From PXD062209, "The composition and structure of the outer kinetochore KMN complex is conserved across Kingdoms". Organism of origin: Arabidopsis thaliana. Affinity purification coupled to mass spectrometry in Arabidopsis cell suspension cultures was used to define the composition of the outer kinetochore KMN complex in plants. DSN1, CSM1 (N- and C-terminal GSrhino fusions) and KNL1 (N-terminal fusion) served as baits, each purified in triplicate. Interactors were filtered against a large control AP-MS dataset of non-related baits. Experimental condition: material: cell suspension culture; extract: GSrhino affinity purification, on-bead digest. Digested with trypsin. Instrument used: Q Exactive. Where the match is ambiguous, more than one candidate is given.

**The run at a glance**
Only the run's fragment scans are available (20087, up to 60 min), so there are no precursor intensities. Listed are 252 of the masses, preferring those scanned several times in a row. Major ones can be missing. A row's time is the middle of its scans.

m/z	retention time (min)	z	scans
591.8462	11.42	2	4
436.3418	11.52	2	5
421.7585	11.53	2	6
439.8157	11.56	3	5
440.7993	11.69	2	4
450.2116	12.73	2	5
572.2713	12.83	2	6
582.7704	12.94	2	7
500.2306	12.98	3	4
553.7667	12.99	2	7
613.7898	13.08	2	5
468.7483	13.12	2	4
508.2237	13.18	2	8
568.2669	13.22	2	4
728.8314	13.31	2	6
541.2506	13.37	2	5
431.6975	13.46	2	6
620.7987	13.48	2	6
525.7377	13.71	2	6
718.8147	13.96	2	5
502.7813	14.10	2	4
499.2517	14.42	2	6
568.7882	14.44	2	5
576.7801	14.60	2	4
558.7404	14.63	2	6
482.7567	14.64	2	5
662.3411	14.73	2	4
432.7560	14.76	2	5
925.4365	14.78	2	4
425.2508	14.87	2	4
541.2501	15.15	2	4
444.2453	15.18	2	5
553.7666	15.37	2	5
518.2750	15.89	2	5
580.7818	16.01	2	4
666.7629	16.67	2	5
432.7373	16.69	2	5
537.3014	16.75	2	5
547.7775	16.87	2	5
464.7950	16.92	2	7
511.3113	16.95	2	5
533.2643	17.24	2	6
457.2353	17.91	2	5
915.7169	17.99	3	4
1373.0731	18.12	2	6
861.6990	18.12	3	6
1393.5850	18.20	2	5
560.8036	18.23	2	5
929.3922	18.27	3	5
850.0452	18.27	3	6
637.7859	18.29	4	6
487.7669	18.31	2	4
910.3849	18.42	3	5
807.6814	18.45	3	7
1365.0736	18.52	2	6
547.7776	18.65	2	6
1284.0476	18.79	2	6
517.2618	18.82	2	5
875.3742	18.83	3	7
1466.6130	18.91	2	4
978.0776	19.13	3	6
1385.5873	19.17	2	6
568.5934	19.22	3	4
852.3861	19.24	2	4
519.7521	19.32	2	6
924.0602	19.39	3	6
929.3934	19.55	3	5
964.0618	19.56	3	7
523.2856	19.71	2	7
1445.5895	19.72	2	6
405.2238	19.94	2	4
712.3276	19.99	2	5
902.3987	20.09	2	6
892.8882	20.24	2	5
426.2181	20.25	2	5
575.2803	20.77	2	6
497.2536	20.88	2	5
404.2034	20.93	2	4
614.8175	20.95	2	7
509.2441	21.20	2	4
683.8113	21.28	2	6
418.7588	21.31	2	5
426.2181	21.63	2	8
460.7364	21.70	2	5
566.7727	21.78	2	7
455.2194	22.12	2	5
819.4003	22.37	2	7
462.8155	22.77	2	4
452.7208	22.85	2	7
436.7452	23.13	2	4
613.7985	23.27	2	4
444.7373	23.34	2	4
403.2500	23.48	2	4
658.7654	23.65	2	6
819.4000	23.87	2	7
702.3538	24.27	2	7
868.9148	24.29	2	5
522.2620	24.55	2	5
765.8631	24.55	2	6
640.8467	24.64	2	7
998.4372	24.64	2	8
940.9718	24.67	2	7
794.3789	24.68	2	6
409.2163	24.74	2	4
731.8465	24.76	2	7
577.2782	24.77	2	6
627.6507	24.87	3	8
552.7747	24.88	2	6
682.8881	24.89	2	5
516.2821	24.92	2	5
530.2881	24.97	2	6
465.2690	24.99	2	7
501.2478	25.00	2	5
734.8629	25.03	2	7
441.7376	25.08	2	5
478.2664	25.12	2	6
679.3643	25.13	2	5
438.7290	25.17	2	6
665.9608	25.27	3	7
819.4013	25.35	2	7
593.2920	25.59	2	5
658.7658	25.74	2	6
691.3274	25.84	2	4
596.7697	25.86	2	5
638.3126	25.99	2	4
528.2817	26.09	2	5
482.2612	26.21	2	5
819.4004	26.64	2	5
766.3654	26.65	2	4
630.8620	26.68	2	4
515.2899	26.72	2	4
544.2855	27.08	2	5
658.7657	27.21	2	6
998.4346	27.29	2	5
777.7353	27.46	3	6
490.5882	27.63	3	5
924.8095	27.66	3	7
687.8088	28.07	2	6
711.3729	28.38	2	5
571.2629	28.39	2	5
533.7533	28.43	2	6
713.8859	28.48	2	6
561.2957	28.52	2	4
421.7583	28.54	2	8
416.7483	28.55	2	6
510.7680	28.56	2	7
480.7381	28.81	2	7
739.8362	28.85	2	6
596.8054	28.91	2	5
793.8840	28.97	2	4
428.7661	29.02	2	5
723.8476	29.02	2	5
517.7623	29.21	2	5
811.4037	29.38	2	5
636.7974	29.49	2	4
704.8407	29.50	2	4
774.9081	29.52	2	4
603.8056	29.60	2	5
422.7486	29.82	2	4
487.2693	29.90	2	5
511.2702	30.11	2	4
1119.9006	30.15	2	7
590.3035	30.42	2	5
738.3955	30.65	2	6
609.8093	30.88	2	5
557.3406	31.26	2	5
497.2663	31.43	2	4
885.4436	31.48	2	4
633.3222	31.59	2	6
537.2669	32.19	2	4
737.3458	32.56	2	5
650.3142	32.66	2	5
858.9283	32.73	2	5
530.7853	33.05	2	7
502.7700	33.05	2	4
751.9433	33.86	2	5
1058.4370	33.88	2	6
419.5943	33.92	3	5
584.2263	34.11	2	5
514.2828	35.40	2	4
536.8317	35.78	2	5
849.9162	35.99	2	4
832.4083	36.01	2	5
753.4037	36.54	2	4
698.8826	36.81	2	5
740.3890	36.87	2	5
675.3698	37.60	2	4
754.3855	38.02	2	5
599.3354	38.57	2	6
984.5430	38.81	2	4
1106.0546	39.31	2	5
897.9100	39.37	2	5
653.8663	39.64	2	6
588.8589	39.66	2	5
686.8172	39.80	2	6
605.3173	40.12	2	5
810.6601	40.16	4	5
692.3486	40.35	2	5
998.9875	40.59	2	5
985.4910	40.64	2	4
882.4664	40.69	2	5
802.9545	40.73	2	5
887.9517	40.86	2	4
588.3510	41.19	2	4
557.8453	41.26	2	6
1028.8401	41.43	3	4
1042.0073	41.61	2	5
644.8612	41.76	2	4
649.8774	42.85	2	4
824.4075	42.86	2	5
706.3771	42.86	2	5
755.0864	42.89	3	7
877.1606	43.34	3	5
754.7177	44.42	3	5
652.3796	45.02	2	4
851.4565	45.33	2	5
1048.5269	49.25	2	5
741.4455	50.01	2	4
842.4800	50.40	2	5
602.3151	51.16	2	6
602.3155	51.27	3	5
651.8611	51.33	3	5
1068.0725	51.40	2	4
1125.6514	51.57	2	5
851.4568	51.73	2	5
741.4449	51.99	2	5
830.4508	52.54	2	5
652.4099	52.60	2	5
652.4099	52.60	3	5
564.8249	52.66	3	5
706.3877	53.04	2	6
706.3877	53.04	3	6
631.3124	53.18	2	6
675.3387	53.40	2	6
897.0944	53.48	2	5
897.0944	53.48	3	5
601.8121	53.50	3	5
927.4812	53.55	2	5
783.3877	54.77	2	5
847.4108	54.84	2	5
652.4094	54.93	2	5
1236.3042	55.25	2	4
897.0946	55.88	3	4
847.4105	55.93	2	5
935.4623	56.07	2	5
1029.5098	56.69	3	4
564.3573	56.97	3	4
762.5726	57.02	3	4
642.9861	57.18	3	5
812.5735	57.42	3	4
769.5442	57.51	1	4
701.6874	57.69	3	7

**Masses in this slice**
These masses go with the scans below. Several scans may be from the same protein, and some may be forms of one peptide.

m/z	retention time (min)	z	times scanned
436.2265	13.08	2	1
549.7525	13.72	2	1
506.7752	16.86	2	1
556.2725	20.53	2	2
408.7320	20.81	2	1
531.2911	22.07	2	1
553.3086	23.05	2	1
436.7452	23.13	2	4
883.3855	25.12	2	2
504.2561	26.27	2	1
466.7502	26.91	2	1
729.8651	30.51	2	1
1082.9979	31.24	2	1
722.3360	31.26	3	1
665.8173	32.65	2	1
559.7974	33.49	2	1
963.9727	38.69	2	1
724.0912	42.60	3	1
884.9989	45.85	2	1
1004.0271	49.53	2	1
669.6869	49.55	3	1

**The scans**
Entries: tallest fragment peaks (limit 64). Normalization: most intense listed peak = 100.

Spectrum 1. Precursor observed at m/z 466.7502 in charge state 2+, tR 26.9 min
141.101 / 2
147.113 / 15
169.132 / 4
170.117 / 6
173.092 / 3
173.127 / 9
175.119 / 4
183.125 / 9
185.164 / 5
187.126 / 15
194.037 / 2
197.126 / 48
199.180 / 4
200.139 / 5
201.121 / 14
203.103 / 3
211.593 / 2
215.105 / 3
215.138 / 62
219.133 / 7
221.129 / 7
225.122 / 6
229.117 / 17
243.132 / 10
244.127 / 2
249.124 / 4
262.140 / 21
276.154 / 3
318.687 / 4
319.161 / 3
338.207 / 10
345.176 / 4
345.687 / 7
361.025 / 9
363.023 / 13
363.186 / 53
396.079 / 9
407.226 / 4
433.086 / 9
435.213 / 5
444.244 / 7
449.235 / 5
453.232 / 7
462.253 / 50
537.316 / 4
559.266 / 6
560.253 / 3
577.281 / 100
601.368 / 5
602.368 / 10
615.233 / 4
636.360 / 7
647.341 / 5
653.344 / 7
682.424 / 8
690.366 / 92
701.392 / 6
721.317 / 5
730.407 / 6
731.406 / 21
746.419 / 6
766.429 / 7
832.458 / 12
Likeliest peptide: EILDVTDK
Certainty: 0.99
Annotation: y1 147.113, VT-CO internal 173.127, VT internal 201.121, a2 215.138, b2-H2O 225.122, LD internal 229.117, b2 243.132, y2-H2O 244.127, y2 262.140, b3-H2O 338.207, y3-H2O 345.176, y6++ 345.687, y3 363.186, y4-H2O 444.244, b4-H2O 453.232, y4 462.253, y5-H2O 559.266, y5-NH3 560.253, y5 577.281, b6-H2O 653.344, y6 690.366

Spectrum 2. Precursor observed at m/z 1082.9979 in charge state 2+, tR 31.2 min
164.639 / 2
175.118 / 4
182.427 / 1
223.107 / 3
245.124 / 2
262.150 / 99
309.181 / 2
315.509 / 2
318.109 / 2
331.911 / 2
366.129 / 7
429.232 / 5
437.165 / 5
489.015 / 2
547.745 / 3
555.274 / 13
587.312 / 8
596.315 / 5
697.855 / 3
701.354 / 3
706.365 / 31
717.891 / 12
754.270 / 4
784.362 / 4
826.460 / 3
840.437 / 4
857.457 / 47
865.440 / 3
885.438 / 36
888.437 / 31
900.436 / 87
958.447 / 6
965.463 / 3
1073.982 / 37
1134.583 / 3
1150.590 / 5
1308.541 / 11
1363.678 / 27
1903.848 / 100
Likeliest peptide: SYDAMGEPTGAIDNRPIDSR
Certainty: 0.90
Annotation: y1 175.118, a2 223.107, y2-NH3 245.124, y2 262.150, DAM internal 318.109, b3 366.129, b4 437.165, PTGAID internal 555.274, y5 587.312, y13-NH3++ 697.855, y13++ 706.365, b7 754.270, y7-NH3 840.437, y7 857.457, y17++ 900.436, precursor-H2O++ 1073.982, b13 1308.541, b18 1903.848

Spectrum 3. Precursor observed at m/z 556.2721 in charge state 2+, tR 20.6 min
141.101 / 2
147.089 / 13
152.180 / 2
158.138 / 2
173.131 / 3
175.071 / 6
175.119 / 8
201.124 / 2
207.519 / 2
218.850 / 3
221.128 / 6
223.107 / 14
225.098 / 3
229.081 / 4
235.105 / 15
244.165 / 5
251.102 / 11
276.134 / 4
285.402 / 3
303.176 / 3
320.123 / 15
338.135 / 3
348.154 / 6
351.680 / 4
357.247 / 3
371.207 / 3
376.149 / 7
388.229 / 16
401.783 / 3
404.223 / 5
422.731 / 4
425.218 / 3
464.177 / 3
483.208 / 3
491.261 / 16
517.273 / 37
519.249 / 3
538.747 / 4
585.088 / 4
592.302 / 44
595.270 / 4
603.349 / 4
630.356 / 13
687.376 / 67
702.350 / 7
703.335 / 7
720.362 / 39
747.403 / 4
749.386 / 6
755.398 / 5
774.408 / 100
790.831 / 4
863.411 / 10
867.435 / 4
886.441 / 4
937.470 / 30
Likeliest peptide: SSYSGIEGGVR
Certainty: 0.99
Annotation: b2 175.071, y1 175.119, SY-CO internal 223.107, SY internal 251.102, b3-H2O 320.123, b3 338.135, y4-NH3 371.207, y4 388.229, b5-H2O 464.177, y5 517.273, b6 595.270, y6 630.356, y7 687.376, y8 774.408, y9 937.470

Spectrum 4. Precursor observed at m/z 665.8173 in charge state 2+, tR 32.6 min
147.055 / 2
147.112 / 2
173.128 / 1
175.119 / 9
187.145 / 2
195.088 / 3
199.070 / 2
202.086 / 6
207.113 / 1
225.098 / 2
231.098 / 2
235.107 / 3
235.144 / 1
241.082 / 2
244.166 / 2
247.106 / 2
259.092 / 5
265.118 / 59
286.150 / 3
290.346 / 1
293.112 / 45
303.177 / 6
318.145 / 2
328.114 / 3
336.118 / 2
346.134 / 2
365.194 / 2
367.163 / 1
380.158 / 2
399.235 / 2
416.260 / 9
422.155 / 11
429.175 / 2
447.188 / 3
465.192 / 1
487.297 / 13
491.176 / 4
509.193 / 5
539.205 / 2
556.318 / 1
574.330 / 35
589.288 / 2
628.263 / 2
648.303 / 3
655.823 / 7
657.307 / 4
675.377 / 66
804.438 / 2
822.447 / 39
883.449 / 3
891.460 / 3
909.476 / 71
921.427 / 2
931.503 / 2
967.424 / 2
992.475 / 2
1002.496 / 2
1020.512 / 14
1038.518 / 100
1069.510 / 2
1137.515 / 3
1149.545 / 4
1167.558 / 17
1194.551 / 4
Likeliest peptide: YEESFTSALQR
Certainty: 0.99
Annotation: y1 175.119, SF-CO internal 207.113, EE-CO internal 231.098, SF internal 235.107, EE-H2O internal 241.082, EE internal 259.092, a2 265.118, y2-NH3 286.150, b2 293.112, y2 303.177, y3-NH3 399.235, y3 416.260, b3 422.155, y4 487.297, b4-H2O 491.176, y5-H2O 556.318, y5 574.330, precursor-NH3++ 657.307, y6 675.377, y7-H2O 804.438, y7 822.447, y8-H2O 891.460, y8 909.476, y9-H2O 1020.512, y9 1038.518, y10-H2O 1149.545, y10 1167.558

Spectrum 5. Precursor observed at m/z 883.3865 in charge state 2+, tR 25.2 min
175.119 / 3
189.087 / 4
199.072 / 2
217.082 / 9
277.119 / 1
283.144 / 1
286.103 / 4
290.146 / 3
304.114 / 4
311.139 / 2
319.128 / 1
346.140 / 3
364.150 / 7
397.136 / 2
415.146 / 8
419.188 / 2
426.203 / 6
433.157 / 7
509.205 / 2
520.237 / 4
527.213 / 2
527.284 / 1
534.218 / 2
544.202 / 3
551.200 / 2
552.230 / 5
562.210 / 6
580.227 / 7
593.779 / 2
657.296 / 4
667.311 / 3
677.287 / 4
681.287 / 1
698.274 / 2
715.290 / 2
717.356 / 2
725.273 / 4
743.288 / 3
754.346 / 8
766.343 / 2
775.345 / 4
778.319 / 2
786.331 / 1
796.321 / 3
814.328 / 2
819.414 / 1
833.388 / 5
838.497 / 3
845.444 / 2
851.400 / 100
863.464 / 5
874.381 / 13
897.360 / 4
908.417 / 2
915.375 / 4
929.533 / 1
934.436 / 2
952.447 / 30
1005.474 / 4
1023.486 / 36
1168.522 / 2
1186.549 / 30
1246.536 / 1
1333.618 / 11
Likeliest peptide: SESEFYATPPHTEDR
Certainty: 0.99
Annotation: y1 175.119, a2 189.087, b2-H2O 199.072, b2 217.082, EF internal 277.119, FY-CO internal 283.144, b3-H2O 286.103, y2 290.146, b3 304.114, FY internal 311.139, SEF-H2O internal 346.140, SEF internal 364.150, b4-H2O 415.146, y3 419.188, y7++ 426.203, b4 433.157, y4 520.237, SEFY internal 527.213, a5 552.230, b5-H2O 562.210, b5 580.227, y10++ 593.779, y5 657.296, y11++ 667.311, PPHTED internal 677.287, a6 715.290, b6-H2O 725.273, b6 743.288, y6 754.346, y13-H2O++ 766.343, y13++ 775.345, a7 786.331, b7 814.328, y7-H2O 833.388, y7 851.400, precursor-H2O++ 874.381, b8-H2O 897.360, b8 915.375, y8-H2O 934.436, y8 952.447, y9-H2O 1005.474, y9 1023.486, y10 1186.549, b11 1246.536, y11 1333.618

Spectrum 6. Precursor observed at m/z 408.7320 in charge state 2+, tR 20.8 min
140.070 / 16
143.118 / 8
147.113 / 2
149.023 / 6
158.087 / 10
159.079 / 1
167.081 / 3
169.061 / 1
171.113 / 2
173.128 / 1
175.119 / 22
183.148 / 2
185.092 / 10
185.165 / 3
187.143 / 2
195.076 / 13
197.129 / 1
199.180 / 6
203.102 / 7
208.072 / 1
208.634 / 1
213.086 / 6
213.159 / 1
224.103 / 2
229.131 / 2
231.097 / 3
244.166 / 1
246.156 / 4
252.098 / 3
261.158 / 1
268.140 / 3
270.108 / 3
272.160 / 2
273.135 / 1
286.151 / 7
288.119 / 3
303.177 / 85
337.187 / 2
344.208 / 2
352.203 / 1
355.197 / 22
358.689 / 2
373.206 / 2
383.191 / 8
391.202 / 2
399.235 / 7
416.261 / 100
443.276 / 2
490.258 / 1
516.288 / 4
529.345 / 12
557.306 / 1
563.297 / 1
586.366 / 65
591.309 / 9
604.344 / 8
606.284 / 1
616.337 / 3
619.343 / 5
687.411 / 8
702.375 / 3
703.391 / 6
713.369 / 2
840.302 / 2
Likeliest peptide: ETGLLGAR
Certainty: 0.99
Annotation: GL-CO internal 143.118, GL internal 171.113, y1 175.119, a2 203.102, y4++ 208.634, b2-H2O 213.086, y2-NH3 229.131, b2 231.097, y2 246.156, b3-H2O 270.108, TGL internal 272.160, y3-NH3 286.151, b3 288.119, y3 303.177, y7++ 344.208, b4-H2O 383.191, y4-NH3 399.235, y4 416.261, y5 529.345, y6 586.366, y7 687.411

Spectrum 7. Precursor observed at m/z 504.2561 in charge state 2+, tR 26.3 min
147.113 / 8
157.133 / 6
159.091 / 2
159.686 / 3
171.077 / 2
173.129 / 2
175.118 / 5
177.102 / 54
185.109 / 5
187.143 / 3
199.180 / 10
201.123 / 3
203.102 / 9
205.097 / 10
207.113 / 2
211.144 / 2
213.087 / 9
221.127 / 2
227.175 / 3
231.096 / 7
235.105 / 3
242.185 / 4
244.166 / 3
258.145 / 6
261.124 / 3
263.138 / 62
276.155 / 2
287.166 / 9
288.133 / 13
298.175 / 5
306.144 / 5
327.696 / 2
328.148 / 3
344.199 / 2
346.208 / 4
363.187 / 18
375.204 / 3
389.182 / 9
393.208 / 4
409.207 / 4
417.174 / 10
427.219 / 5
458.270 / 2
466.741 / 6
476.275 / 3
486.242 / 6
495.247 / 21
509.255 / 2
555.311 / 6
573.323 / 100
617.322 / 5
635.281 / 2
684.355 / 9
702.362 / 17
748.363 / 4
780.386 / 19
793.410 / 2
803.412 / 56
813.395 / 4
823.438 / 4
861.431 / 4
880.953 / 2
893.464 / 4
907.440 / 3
Likeliest peptide: GFTEPLSEK
Certainty: 0.99
Annotation: y1 147.113, LS-CO internal 173.129, a2 177.102, LS internal 201.123, TE-CO internal 203.102, b2 205.097, PL internal 211.144, TE-H2O internal 213.087, TE internal 231.096, y2-H2O 258.145, y2 276.155, y5++ 287.166, b3-H2O 288.133, PLS internal 298.175, b3 306.144, TEP internal 328.148, y3 363.187, y7-H2O++ 393.208, b4-H2O 417.174, EPLS internal 427.219, y8-H2O++ 466.741, y4 476.275, precursor-H2O++ 495.247, y5-H2O 555.311, y5 573.323, y6-H2O 684.355, y6 702.362, y7 803.412

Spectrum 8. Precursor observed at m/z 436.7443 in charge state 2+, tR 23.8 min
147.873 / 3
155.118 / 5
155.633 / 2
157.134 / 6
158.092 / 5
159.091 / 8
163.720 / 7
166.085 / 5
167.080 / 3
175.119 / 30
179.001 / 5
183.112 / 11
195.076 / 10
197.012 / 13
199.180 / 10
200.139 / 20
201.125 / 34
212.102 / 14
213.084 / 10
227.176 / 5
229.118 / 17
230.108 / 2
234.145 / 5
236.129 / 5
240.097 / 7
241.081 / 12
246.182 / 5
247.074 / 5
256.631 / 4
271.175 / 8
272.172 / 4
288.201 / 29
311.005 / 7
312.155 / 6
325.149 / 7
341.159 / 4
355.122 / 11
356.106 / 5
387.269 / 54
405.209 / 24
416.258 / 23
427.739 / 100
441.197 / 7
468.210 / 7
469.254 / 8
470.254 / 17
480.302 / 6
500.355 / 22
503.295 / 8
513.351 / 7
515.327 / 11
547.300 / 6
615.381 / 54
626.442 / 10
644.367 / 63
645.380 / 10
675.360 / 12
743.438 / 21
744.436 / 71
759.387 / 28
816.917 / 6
Likeliest peptide: QEDIVLR
Certainty: 0.90
Annotation: y1-NH3 158.092, y1 175.119, DI-CO internal 201.125, DI internal 229.118, b2-H2O 240.097, b2-NH3 241.081, y2-NH3 271.175, y2 288.201, b3-H2O 355.122, b3-NH3 356.106, y3 387.269, precursor-H2O++ 427.739, b4-H2O 468.210, y4 500.355, y5 615.381

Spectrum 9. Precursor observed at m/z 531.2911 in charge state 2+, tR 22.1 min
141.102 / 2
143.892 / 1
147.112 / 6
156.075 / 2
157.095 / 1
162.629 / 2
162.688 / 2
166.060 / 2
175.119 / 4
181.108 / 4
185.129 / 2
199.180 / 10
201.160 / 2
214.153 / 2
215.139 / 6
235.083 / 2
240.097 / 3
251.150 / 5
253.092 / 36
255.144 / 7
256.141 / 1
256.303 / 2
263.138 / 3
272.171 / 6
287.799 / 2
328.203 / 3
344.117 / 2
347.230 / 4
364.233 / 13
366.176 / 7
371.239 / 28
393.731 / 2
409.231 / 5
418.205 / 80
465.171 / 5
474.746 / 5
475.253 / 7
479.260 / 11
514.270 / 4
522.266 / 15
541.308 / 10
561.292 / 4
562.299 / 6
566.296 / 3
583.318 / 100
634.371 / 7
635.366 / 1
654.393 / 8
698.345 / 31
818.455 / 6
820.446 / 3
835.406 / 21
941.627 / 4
Likeliest peptide: LLHDPDVPR
Certainty: 0.99
Annotation: y1 175.119, a2 199.180, LH internal 251.150, HD internal 253.092, y2-NH3 255.144, y2 272.171, b3 364.233, LHD internal 366.176, y3 371.239, y7++ 418.205, HDPD internal 465.171, y8++ 474.746, b4 479.260, y5-NH3 566.296, y5 583.318, y6 698.345, y7 835.406

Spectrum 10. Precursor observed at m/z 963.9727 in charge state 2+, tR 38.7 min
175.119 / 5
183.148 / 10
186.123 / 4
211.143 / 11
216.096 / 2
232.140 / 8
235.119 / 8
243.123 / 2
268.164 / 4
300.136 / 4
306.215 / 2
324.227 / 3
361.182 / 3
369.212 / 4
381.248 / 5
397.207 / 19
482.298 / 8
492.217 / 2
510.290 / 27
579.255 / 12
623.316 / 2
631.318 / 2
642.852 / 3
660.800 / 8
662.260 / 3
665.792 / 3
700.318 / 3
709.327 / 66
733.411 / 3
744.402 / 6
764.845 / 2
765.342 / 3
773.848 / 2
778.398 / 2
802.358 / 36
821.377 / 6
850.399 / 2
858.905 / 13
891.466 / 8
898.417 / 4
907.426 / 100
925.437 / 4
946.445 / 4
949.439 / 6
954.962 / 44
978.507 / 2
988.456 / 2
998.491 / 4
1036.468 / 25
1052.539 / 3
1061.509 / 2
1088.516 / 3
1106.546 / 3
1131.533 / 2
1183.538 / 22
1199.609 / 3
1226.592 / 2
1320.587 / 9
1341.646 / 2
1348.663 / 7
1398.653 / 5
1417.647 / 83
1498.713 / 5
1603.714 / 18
Likeliest peptide: IPIGEPHFSQLESMEGR
Certainty: 0.99
Annotation: y1 175.119, a2 183.148, b2 211.143, SQ internal 216.096, y2 232.140, PH internal 235.119, PIG internal 268.164, b3-H2O 306.215, b3 324.227, y3 361.182, b4 381.248, PIGE internal 397.207, a5 482.298, y4 492.217, b5 510.290, y5 579.255, PIGEPH internal 631.318, y11++ 660.800, y12-H2O++ 700.318, y12++ 709.327, b7 744.402, y13-H2O++ 764.845, y13-NH3++ 765.342, y13++ 773.848, y14++ 802.358, y7 821.377, y15++ 858.905, b8 891.466, y16-H2O++ 898.417, y16++ 907.426, y8 949.439, precursor-H2O++ 954.962, b9 978.507, y9 1036.468, b10 1106.546, y10 1183.538, y11 1320.587, y12 1417.647, y14 1603.714

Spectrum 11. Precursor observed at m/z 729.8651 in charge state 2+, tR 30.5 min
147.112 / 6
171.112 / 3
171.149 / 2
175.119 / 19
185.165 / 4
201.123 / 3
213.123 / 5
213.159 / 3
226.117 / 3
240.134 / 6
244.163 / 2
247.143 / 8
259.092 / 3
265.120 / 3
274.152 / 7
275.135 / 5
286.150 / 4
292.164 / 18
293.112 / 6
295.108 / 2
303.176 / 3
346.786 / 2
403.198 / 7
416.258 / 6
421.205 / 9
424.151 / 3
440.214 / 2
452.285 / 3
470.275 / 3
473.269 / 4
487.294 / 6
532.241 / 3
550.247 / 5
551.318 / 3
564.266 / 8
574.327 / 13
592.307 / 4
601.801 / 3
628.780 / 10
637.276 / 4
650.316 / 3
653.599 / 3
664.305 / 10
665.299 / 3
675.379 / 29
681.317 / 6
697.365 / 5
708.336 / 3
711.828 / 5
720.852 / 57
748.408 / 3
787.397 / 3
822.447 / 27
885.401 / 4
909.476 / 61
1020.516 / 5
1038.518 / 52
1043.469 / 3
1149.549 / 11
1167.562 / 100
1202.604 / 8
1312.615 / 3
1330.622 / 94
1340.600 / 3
Relative to scan 4, the neutral mass is about 128.10 Da heavier. Recurring here: that scan's y3, y4, y5, y6, y7, y8, y9 and y10. Moved by the same mass: that scan's b2 to 421.205 (b3 here), b3 to 550.247 (b4 here).
Likeliest peptide: KYEESFTSALQR
Certainty: 0.99
Annotation: y1 175.119, EE internal 259.092, b2-H2O 274.152, b2-NH3 275.135, y2-NH3 286.150, b2 292.164, YE internal 293.112, y2 303.176, b3-H2O 403.198, y3 416.258, b3 421.205, y4-NH3 470.275, y4 487.294, b4-H2O 532.241, b4 550.247, y5 574.327, b5 637.276, y6 675.379, precursor-H2O++ 720.852, y7 822.447, b7 885.401, y8 909.476, y9-H2O 1020.516, y9 1038.518, b9 1043.469, y10-H2O 1149.549, y10 1167.562, y11-H2O 1312.615, y11 1330.622

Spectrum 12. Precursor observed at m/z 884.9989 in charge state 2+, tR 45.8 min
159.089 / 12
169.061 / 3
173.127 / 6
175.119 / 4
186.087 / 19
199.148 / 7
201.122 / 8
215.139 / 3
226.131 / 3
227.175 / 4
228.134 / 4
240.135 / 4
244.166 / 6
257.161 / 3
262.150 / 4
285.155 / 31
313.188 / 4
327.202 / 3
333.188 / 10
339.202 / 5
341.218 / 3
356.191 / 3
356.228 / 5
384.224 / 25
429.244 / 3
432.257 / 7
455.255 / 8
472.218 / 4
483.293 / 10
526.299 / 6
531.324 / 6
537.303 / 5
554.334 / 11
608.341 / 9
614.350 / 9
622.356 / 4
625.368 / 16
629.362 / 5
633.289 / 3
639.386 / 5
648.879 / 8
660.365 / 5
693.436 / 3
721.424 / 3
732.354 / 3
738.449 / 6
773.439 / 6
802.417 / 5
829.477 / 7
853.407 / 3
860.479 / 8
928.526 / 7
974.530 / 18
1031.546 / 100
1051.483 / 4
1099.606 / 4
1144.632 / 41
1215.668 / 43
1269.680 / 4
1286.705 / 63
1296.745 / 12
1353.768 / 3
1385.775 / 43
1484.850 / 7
Likeliest peptide: ANVVVAALGNSLEVVASR
Certainty: 0.99
Annotation: b2-NH3 169.061, SL-CO internal 173.127, y1 175.119, b2 186.087, SL internal 201.122, a3 257.161, y2 262.150, b3 285.155, NVV internal 313.188, y3 333.188, VVAA internal 341.218, ALGN internal 356.191, a4 356.228, b4 384.224, y4 432.257, b5 483.293, y5 531.324, b6-NH3 537.303, b6 554.334, y12++ 608.341, b7 625.368, y6 660.365, b8-NH3 721.424, b8 738.449, y8 860.479, y9 974.530, y10 1031.546, y11 1144.632, y12 1215.668, y13-NH3 1269.680, y13 1286.705, y14 1385.775, y15 1484.850

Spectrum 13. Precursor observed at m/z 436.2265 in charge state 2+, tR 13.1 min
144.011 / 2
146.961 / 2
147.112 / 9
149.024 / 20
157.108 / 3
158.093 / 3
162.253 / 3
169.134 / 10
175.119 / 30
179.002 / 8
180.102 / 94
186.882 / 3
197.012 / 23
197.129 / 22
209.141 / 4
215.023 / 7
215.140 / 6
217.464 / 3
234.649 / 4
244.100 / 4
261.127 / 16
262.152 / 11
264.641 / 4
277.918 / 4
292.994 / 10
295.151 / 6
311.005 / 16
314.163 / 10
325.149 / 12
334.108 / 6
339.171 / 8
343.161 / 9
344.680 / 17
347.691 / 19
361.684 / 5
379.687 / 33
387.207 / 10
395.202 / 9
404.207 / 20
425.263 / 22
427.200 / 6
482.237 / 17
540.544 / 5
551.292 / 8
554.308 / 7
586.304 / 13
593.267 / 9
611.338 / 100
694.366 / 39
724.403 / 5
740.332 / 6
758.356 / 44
Likeliest peptide: IM[+15.9949]GEIHR
Certainty: 0.50
Lower-ranked matches: LM[+15.9949]GEIHR (0.50)
Annotation (top candidate): y1-H2O 157.108, y1-NH3 158.093, y1 175.119, b2-CH4SO 197.129, b2 261.127, y2-NH3 295.151, M[+15.9949]GE internal 334.108, y6++ 379.687, y3 425.263, y4 554.308, y5 611.338, y6-CH4SO 694.366, y6 758.356

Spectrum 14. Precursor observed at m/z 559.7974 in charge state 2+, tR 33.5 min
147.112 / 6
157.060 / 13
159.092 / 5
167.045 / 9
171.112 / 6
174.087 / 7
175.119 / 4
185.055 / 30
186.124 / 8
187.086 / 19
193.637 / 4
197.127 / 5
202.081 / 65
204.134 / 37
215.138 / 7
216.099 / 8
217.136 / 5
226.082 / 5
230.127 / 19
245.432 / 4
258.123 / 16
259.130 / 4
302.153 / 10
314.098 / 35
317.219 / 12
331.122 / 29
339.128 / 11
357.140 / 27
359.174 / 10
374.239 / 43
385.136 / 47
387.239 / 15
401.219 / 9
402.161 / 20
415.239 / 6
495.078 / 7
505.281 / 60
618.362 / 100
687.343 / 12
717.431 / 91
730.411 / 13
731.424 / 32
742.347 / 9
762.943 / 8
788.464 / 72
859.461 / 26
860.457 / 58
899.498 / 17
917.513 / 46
Likeliest peptide: SNEAVLMGIGK
Certainty: 0.99
Annotation: y1 147.112, AV internal 171.112, a2 174.087, b2-NH3 185.055, y2-H2O 186.124, b2 202.081, y2 204.134, LMG internal 302.153, b3-NH3 314.098, y3 317.219, b3 331.122, MGIG internal 359.174, y4 374.239, b4-NH3 385.136, VLMG internal 401.219, b4 402.161, AVLM internal 415.239, y5 505.281, y6 618.362, y7 717.431, y8 788.464, y9-H2O 899.498, y9 917.513

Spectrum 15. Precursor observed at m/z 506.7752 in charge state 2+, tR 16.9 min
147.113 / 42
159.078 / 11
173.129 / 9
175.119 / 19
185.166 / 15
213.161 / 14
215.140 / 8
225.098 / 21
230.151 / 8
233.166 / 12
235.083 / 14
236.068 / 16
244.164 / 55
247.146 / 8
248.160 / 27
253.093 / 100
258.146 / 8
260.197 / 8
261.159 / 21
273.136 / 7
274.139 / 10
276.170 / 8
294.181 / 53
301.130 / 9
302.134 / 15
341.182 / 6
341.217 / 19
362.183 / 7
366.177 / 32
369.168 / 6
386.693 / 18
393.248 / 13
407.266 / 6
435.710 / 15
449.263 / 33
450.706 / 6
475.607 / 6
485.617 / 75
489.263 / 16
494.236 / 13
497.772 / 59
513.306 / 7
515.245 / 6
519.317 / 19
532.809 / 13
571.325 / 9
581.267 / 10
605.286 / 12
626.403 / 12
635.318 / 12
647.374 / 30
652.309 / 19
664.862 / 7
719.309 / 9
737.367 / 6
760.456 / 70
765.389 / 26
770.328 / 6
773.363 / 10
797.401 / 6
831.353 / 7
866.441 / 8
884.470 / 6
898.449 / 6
Likeliest peptide: DHLQSALTK
Certainty: 0.99
Annotation: y1 147.113, SA internal 159.078, LT internal 215.140, a2 225.098, y2-H2O 230.151, b2-H2O 235.083, y2 248.160, b2 253.093, b3 366.177, y8++ 449.263, b4 494.236, precursor-H2O++ 497.772, y5 519.317, b5 581.267, y6 647.374, b6 652.309, y7 760.456, b7 765.389, b8 866.441

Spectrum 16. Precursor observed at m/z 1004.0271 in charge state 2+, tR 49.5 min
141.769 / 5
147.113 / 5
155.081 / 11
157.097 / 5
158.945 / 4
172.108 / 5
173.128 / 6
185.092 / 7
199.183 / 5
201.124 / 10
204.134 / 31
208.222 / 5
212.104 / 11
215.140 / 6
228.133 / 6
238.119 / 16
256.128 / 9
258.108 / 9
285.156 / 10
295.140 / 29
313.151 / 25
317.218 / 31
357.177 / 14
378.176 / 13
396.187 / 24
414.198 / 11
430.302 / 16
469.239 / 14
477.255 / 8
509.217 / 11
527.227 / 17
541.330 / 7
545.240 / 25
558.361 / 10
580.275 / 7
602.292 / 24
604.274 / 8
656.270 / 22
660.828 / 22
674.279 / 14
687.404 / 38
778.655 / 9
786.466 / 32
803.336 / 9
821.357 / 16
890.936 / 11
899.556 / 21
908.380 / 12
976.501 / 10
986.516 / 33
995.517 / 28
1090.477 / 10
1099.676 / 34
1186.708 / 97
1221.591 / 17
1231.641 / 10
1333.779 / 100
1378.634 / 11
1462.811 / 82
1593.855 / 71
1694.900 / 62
Likeliest peptide: GPGTTMEFSVTLVEQLLGK
Certainty: 0.99
Annotation: y1 147.113, b2 155.081, VT-CO internal 173.128, VT internal 201.124, y2 204.134, b3 212.104, TL internal 215.140, PGT-H2O internal 238.119, PGT internal 256.128, EQ internal 258.108, a4 285.156, b4-H2O 295.140, b4 313.151, y3 317.218, VEQ internal 357.177, b5-H2O 396.187, b5 414.198, y4 430.302, b6-H2O 527.227, y5-NH3 541.330, b6 545.240, y5 558.361, b7-H2O 656.270, b7 674.279, y6 687.404, y7 786.466, b8-H2O 803.336, b8 821.357, y8 899.556, b9 908.380, precursor-NH3++ 995.517, b11-H2O 1090.477, y10 1099.676, y11 1186.708, b12 1221.591, y12 1333.779, y13 1462.811, y14 1593.855, y15 1694.900

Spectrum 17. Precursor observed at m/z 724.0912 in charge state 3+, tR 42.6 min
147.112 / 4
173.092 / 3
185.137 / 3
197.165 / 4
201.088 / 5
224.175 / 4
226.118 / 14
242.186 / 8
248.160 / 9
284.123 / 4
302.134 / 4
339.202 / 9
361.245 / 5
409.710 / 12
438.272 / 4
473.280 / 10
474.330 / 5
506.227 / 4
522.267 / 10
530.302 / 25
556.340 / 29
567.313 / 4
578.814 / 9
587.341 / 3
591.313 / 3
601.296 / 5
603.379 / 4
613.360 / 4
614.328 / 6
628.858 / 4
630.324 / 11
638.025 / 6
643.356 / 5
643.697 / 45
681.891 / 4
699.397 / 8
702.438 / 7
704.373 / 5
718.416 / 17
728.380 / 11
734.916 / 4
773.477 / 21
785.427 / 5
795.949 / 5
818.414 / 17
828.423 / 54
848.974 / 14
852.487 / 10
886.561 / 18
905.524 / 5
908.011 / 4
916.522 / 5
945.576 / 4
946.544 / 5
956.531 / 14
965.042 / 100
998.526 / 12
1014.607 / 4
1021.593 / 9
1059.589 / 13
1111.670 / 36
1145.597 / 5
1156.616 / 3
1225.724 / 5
Likeliest peptide: KLPQLVEHNPQIAVEILTK
Certainty: 0.99
Annotation: y1 147.112, b2-H2O 224.175, PQ internal 226.118, b2 242.186, y2 248.160, LPQ internal 339.202, y3 361.245, PQLV internal 438.272, b8++ 473.280, y4 474.330, b9++ 530.302, y10++ 556.340, PQLVE internal 567.313, y5 603.379, y11++ 613.360, y17+++ 643.697, y12++ 681.891, b12++ 699.397, y6 702.438, PQLVEH internal 704.373, precursor-NH3+++ 718.416, b13++ 734.916, y7 773.477, y14++ 795.949, b15++ 848.974, y15++ 852.487, y8 886.561, b16++ 905.524, y16-NH3++ 908.011, y16++ 916.522, y17-NH3++ 956.531, y17++ 965.042, y9 1014.607, y18++ 1021.593, b9 1059.589, y10 1111.670, y11 1225.724

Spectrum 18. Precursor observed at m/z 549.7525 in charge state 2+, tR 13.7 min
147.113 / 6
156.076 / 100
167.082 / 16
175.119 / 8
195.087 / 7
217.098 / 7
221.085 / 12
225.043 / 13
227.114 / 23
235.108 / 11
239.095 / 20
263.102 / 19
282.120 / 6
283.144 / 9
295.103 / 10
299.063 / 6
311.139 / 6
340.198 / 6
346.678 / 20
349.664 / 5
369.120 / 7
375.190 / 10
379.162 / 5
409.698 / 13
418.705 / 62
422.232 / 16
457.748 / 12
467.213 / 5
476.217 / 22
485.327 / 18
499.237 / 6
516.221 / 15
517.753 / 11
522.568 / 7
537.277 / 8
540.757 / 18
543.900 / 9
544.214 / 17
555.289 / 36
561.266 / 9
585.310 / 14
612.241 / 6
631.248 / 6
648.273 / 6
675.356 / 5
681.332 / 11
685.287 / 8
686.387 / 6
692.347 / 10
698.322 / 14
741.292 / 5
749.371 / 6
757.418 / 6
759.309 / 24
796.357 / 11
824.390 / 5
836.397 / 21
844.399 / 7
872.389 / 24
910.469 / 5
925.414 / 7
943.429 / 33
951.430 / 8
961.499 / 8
Likeliest peptide: FDSGHSQLAH
Certainty: 0.99
Annotation: y1 156.076, GH internal 195.087, y2 227.114, a2 235.108, b2 263.102, SGH internal 282.120, y3 340.198, y6++ 346.678, y7++ 375.190, y8-H2O++ 409.698, y8++ 418.705, y9-H2O++ 467.213, y9++ 476.217, a5 516.221, y5-H2O 537.277, b5 544.214, y5 555.289, b6 631.248, y6 692.347, b7-H2O 741.292, y7 749.371, b7 759.309, y8 836.397, a8 844.399, b8 872.389, b9-H2O 925.414, b9 943.429, y9 951.430

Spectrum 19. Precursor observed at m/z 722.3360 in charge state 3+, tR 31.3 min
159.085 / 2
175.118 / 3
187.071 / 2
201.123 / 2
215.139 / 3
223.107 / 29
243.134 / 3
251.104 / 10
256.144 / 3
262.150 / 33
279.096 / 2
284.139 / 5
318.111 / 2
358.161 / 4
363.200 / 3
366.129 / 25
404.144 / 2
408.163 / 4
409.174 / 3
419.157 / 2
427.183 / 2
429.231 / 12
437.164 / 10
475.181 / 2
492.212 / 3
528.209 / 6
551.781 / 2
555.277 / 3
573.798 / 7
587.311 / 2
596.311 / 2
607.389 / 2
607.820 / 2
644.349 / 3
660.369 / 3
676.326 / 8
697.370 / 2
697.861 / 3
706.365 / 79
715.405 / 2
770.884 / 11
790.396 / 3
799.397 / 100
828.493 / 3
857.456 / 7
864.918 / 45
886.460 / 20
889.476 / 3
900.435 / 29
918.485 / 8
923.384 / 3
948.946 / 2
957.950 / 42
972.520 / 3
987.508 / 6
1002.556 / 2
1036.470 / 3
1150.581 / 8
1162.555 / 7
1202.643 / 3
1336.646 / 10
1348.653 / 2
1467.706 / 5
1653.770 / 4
Same neutral mass as scan 2, at another charge and at about the same time. Recurring here: scan 2's b3, b4, y1, y2, y5, y7, y13++ and y17++.
Likeliest peptide: SYDAMGEPTGAIDNRPIDSR
Certainty: 0.99
Annotation: y1 175.118, DA internal 187.071, a2 223.107, b2 251.104, y2 262.150, YD internal 279.096, DAM internal 318.111, b3 366.129, a4 409.174, b4-H2O 419.157, y7++ 429.231, b4 437.164, PTGAID internal 555.277, y5 587.311, y13++ 706.365, y14++ 770.884, y15-H2O++ 790.396, y15++ 799.397, y7 857.456, y16++ 864.918, y17++ 900.435, y18-H2O++ 948.946, y18++ 957.950
Likely co-fragmented peptide: IEDVTPIPTDSTR, charge 2, m/z 722.37; its peaks: b2 243.134, b3 358.161, y3 363.200, y6 676.326, y8 886.460, y9 987.508

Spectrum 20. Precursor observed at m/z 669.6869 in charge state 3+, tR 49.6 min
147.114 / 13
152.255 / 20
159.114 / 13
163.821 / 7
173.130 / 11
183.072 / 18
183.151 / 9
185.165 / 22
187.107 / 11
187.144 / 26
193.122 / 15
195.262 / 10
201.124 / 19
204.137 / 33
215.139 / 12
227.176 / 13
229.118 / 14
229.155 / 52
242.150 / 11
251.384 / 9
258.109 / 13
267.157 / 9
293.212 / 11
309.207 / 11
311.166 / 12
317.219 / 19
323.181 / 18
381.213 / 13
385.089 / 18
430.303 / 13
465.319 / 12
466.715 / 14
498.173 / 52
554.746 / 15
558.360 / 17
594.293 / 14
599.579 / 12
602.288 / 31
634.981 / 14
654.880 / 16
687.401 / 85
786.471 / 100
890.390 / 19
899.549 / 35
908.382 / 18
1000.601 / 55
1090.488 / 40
Same neutral mass as scan 16, at another charge and at about the same time. The peaks in common include scan 16's y1, y2, y3, y4, y5, y6, y7 and y8.
Likeliest peptide: GPGTTMEFSVTLVEQLLGK
Certainty: 0.99
Annotation: y1 147.114, y3++ 159.114, VT-CO internal 173.130, y2-NH3 187.107, TL-CO internal 187.144, VT internal 201.124, y2 204.137, TL internal 215.139, LL internal 227.176, VE internal 229.118, QL internal 242.150, EQ internal 258.109, y3 317.219, y4 430.303, y5 558.360, y6 687.401, y7 786.471, y8 899.549, b9 908.382, y9 1000.601, b11-H2O 1090.488

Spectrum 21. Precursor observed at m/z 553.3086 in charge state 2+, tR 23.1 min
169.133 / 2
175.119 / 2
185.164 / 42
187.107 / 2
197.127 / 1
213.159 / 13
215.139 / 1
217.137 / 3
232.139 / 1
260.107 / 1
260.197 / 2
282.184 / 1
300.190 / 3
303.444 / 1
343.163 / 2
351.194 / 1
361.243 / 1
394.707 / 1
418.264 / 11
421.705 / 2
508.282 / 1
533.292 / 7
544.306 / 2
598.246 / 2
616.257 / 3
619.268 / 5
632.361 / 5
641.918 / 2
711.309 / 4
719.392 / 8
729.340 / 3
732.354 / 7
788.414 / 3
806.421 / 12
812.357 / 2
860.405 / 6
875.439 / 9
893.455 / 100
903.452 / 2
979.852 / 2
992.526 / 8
Likeliest peptide: LVSSSVDGTIK
Certainty: 0.99
Annotation: a2 185.164, VS internal 187.107, TI-H2O internal 197.127, b2 213.159, TI internal 215.139, y2 260.197, b3-H2O 282.184, b3 300.190, y7-H2O++ 351.194, y3 361.243, y8-H2O++ 394.707, y4 418.264, y5 533.292, precursor-H2O++ 544.306, y6 632.361, y7 719.392, y8-H2O 788.414, y8 806.421, y9-H2O 875.439, y9 893.455, y10 992.526

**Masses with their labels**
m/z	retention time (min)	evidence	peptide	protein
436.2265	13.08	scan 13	IM[+15.9949]GEIHR (I or L uncertain)	GYF domain-containing protein (F4I983)
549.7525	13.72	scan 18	FDSGHSQLAH	VCS
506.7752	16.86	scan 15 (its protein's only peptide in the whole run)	DHLQSALTK	RNA-directed DNA polymerase (Q9FZN9) (rests on one peptide)
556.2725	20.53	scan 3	SSYSGIEGGVR	GYF domain-containing protein (F4I983)
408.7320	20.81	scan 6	ETGLLGAR	GYF domain-containing protein (F4I983)
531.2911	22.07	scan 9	LLHDPDVPR	NOT11
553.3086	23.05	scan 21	LVSSSVDGTIK	VCS
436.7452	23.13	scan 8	QEDIVLR	-
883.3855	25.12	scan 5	SESEFYATPPHTEDR	GYF domain-containing protein (F4I983)
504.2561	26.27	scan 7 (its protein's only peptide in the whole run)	GFTEPLSEK	TIM50 (rests on one peptide)
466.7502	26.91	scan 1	EILDVTDK	EIF(ISO)4E
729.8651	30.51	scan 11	KYEESFTSALQR	VCS (or a close relative)
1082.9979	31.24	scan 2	SYDAMGEPTGAIDNRPIDSR	GYF domain-containing protein (F4I983)
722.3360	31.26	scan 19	SYDAMGEPTGAIDNRPIDSR	GYF domain-containing protein (F4I983)
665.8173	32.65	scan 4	YEESFTSALQR	VCS (or a close relative)
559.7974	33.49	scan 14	SNEAVLMGIGK	EIF(ISO)4E
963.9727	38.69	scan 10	IPIGEPHFSQLESMEGR	GYF domain-containing protein (F4I983)
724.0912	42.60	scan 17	KLPQLVEHNPQIAVEILTK	NOT11
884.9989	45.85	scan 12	ANVVVAALGNSLEVVASR	DJ1B
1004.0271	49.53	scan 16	GPGTTMEFSVTLVEQLLGK	DJ1B
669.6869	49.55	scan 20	GPGTTMEFSVTLVEQLLGK	DJ1B

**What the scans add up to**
- Scans 1 and 14: 2 peptides of Eukaryotic translation initiation factor isoform 4E (EIF(ISO)4E, O04663). These scans cover residues 161-171 and 175-182 of its 198 residues.
- Scans 2, 3, 5, 6, 10, 13 and 19: 6 peptides of GYF domain-containing protein (At1g24300, F4I983). These scans cover residues 98-105, 599-613, 699-718, 1105-1121, 1404-1414 and 1485-1491 of its 1495 residues.
- Scans 4, 11, 18 and 21: 4 peptides of Enhancer of mRNA-decapping protein 4 (VCS, Q9LTT8). These scans cover residues 372-382, 1136-1145 and 1222-1233 of its 1344 residues. 2 of the peptides could also come from a close relative.
- Scans 9 and 17: 2 peptides of CCR4-NOT transcription complex subunit 11 (NOT11, B4F7N8). These scans cover residues 173-181 and 307-325 of its 442 residues.
- Scans 12, 16 and 20: 2 peptides of Protein DJ-1 homolog B (DJ1B, Q9MAH3). These scans cover residues 204-222 and 285-302 of its 438 residues.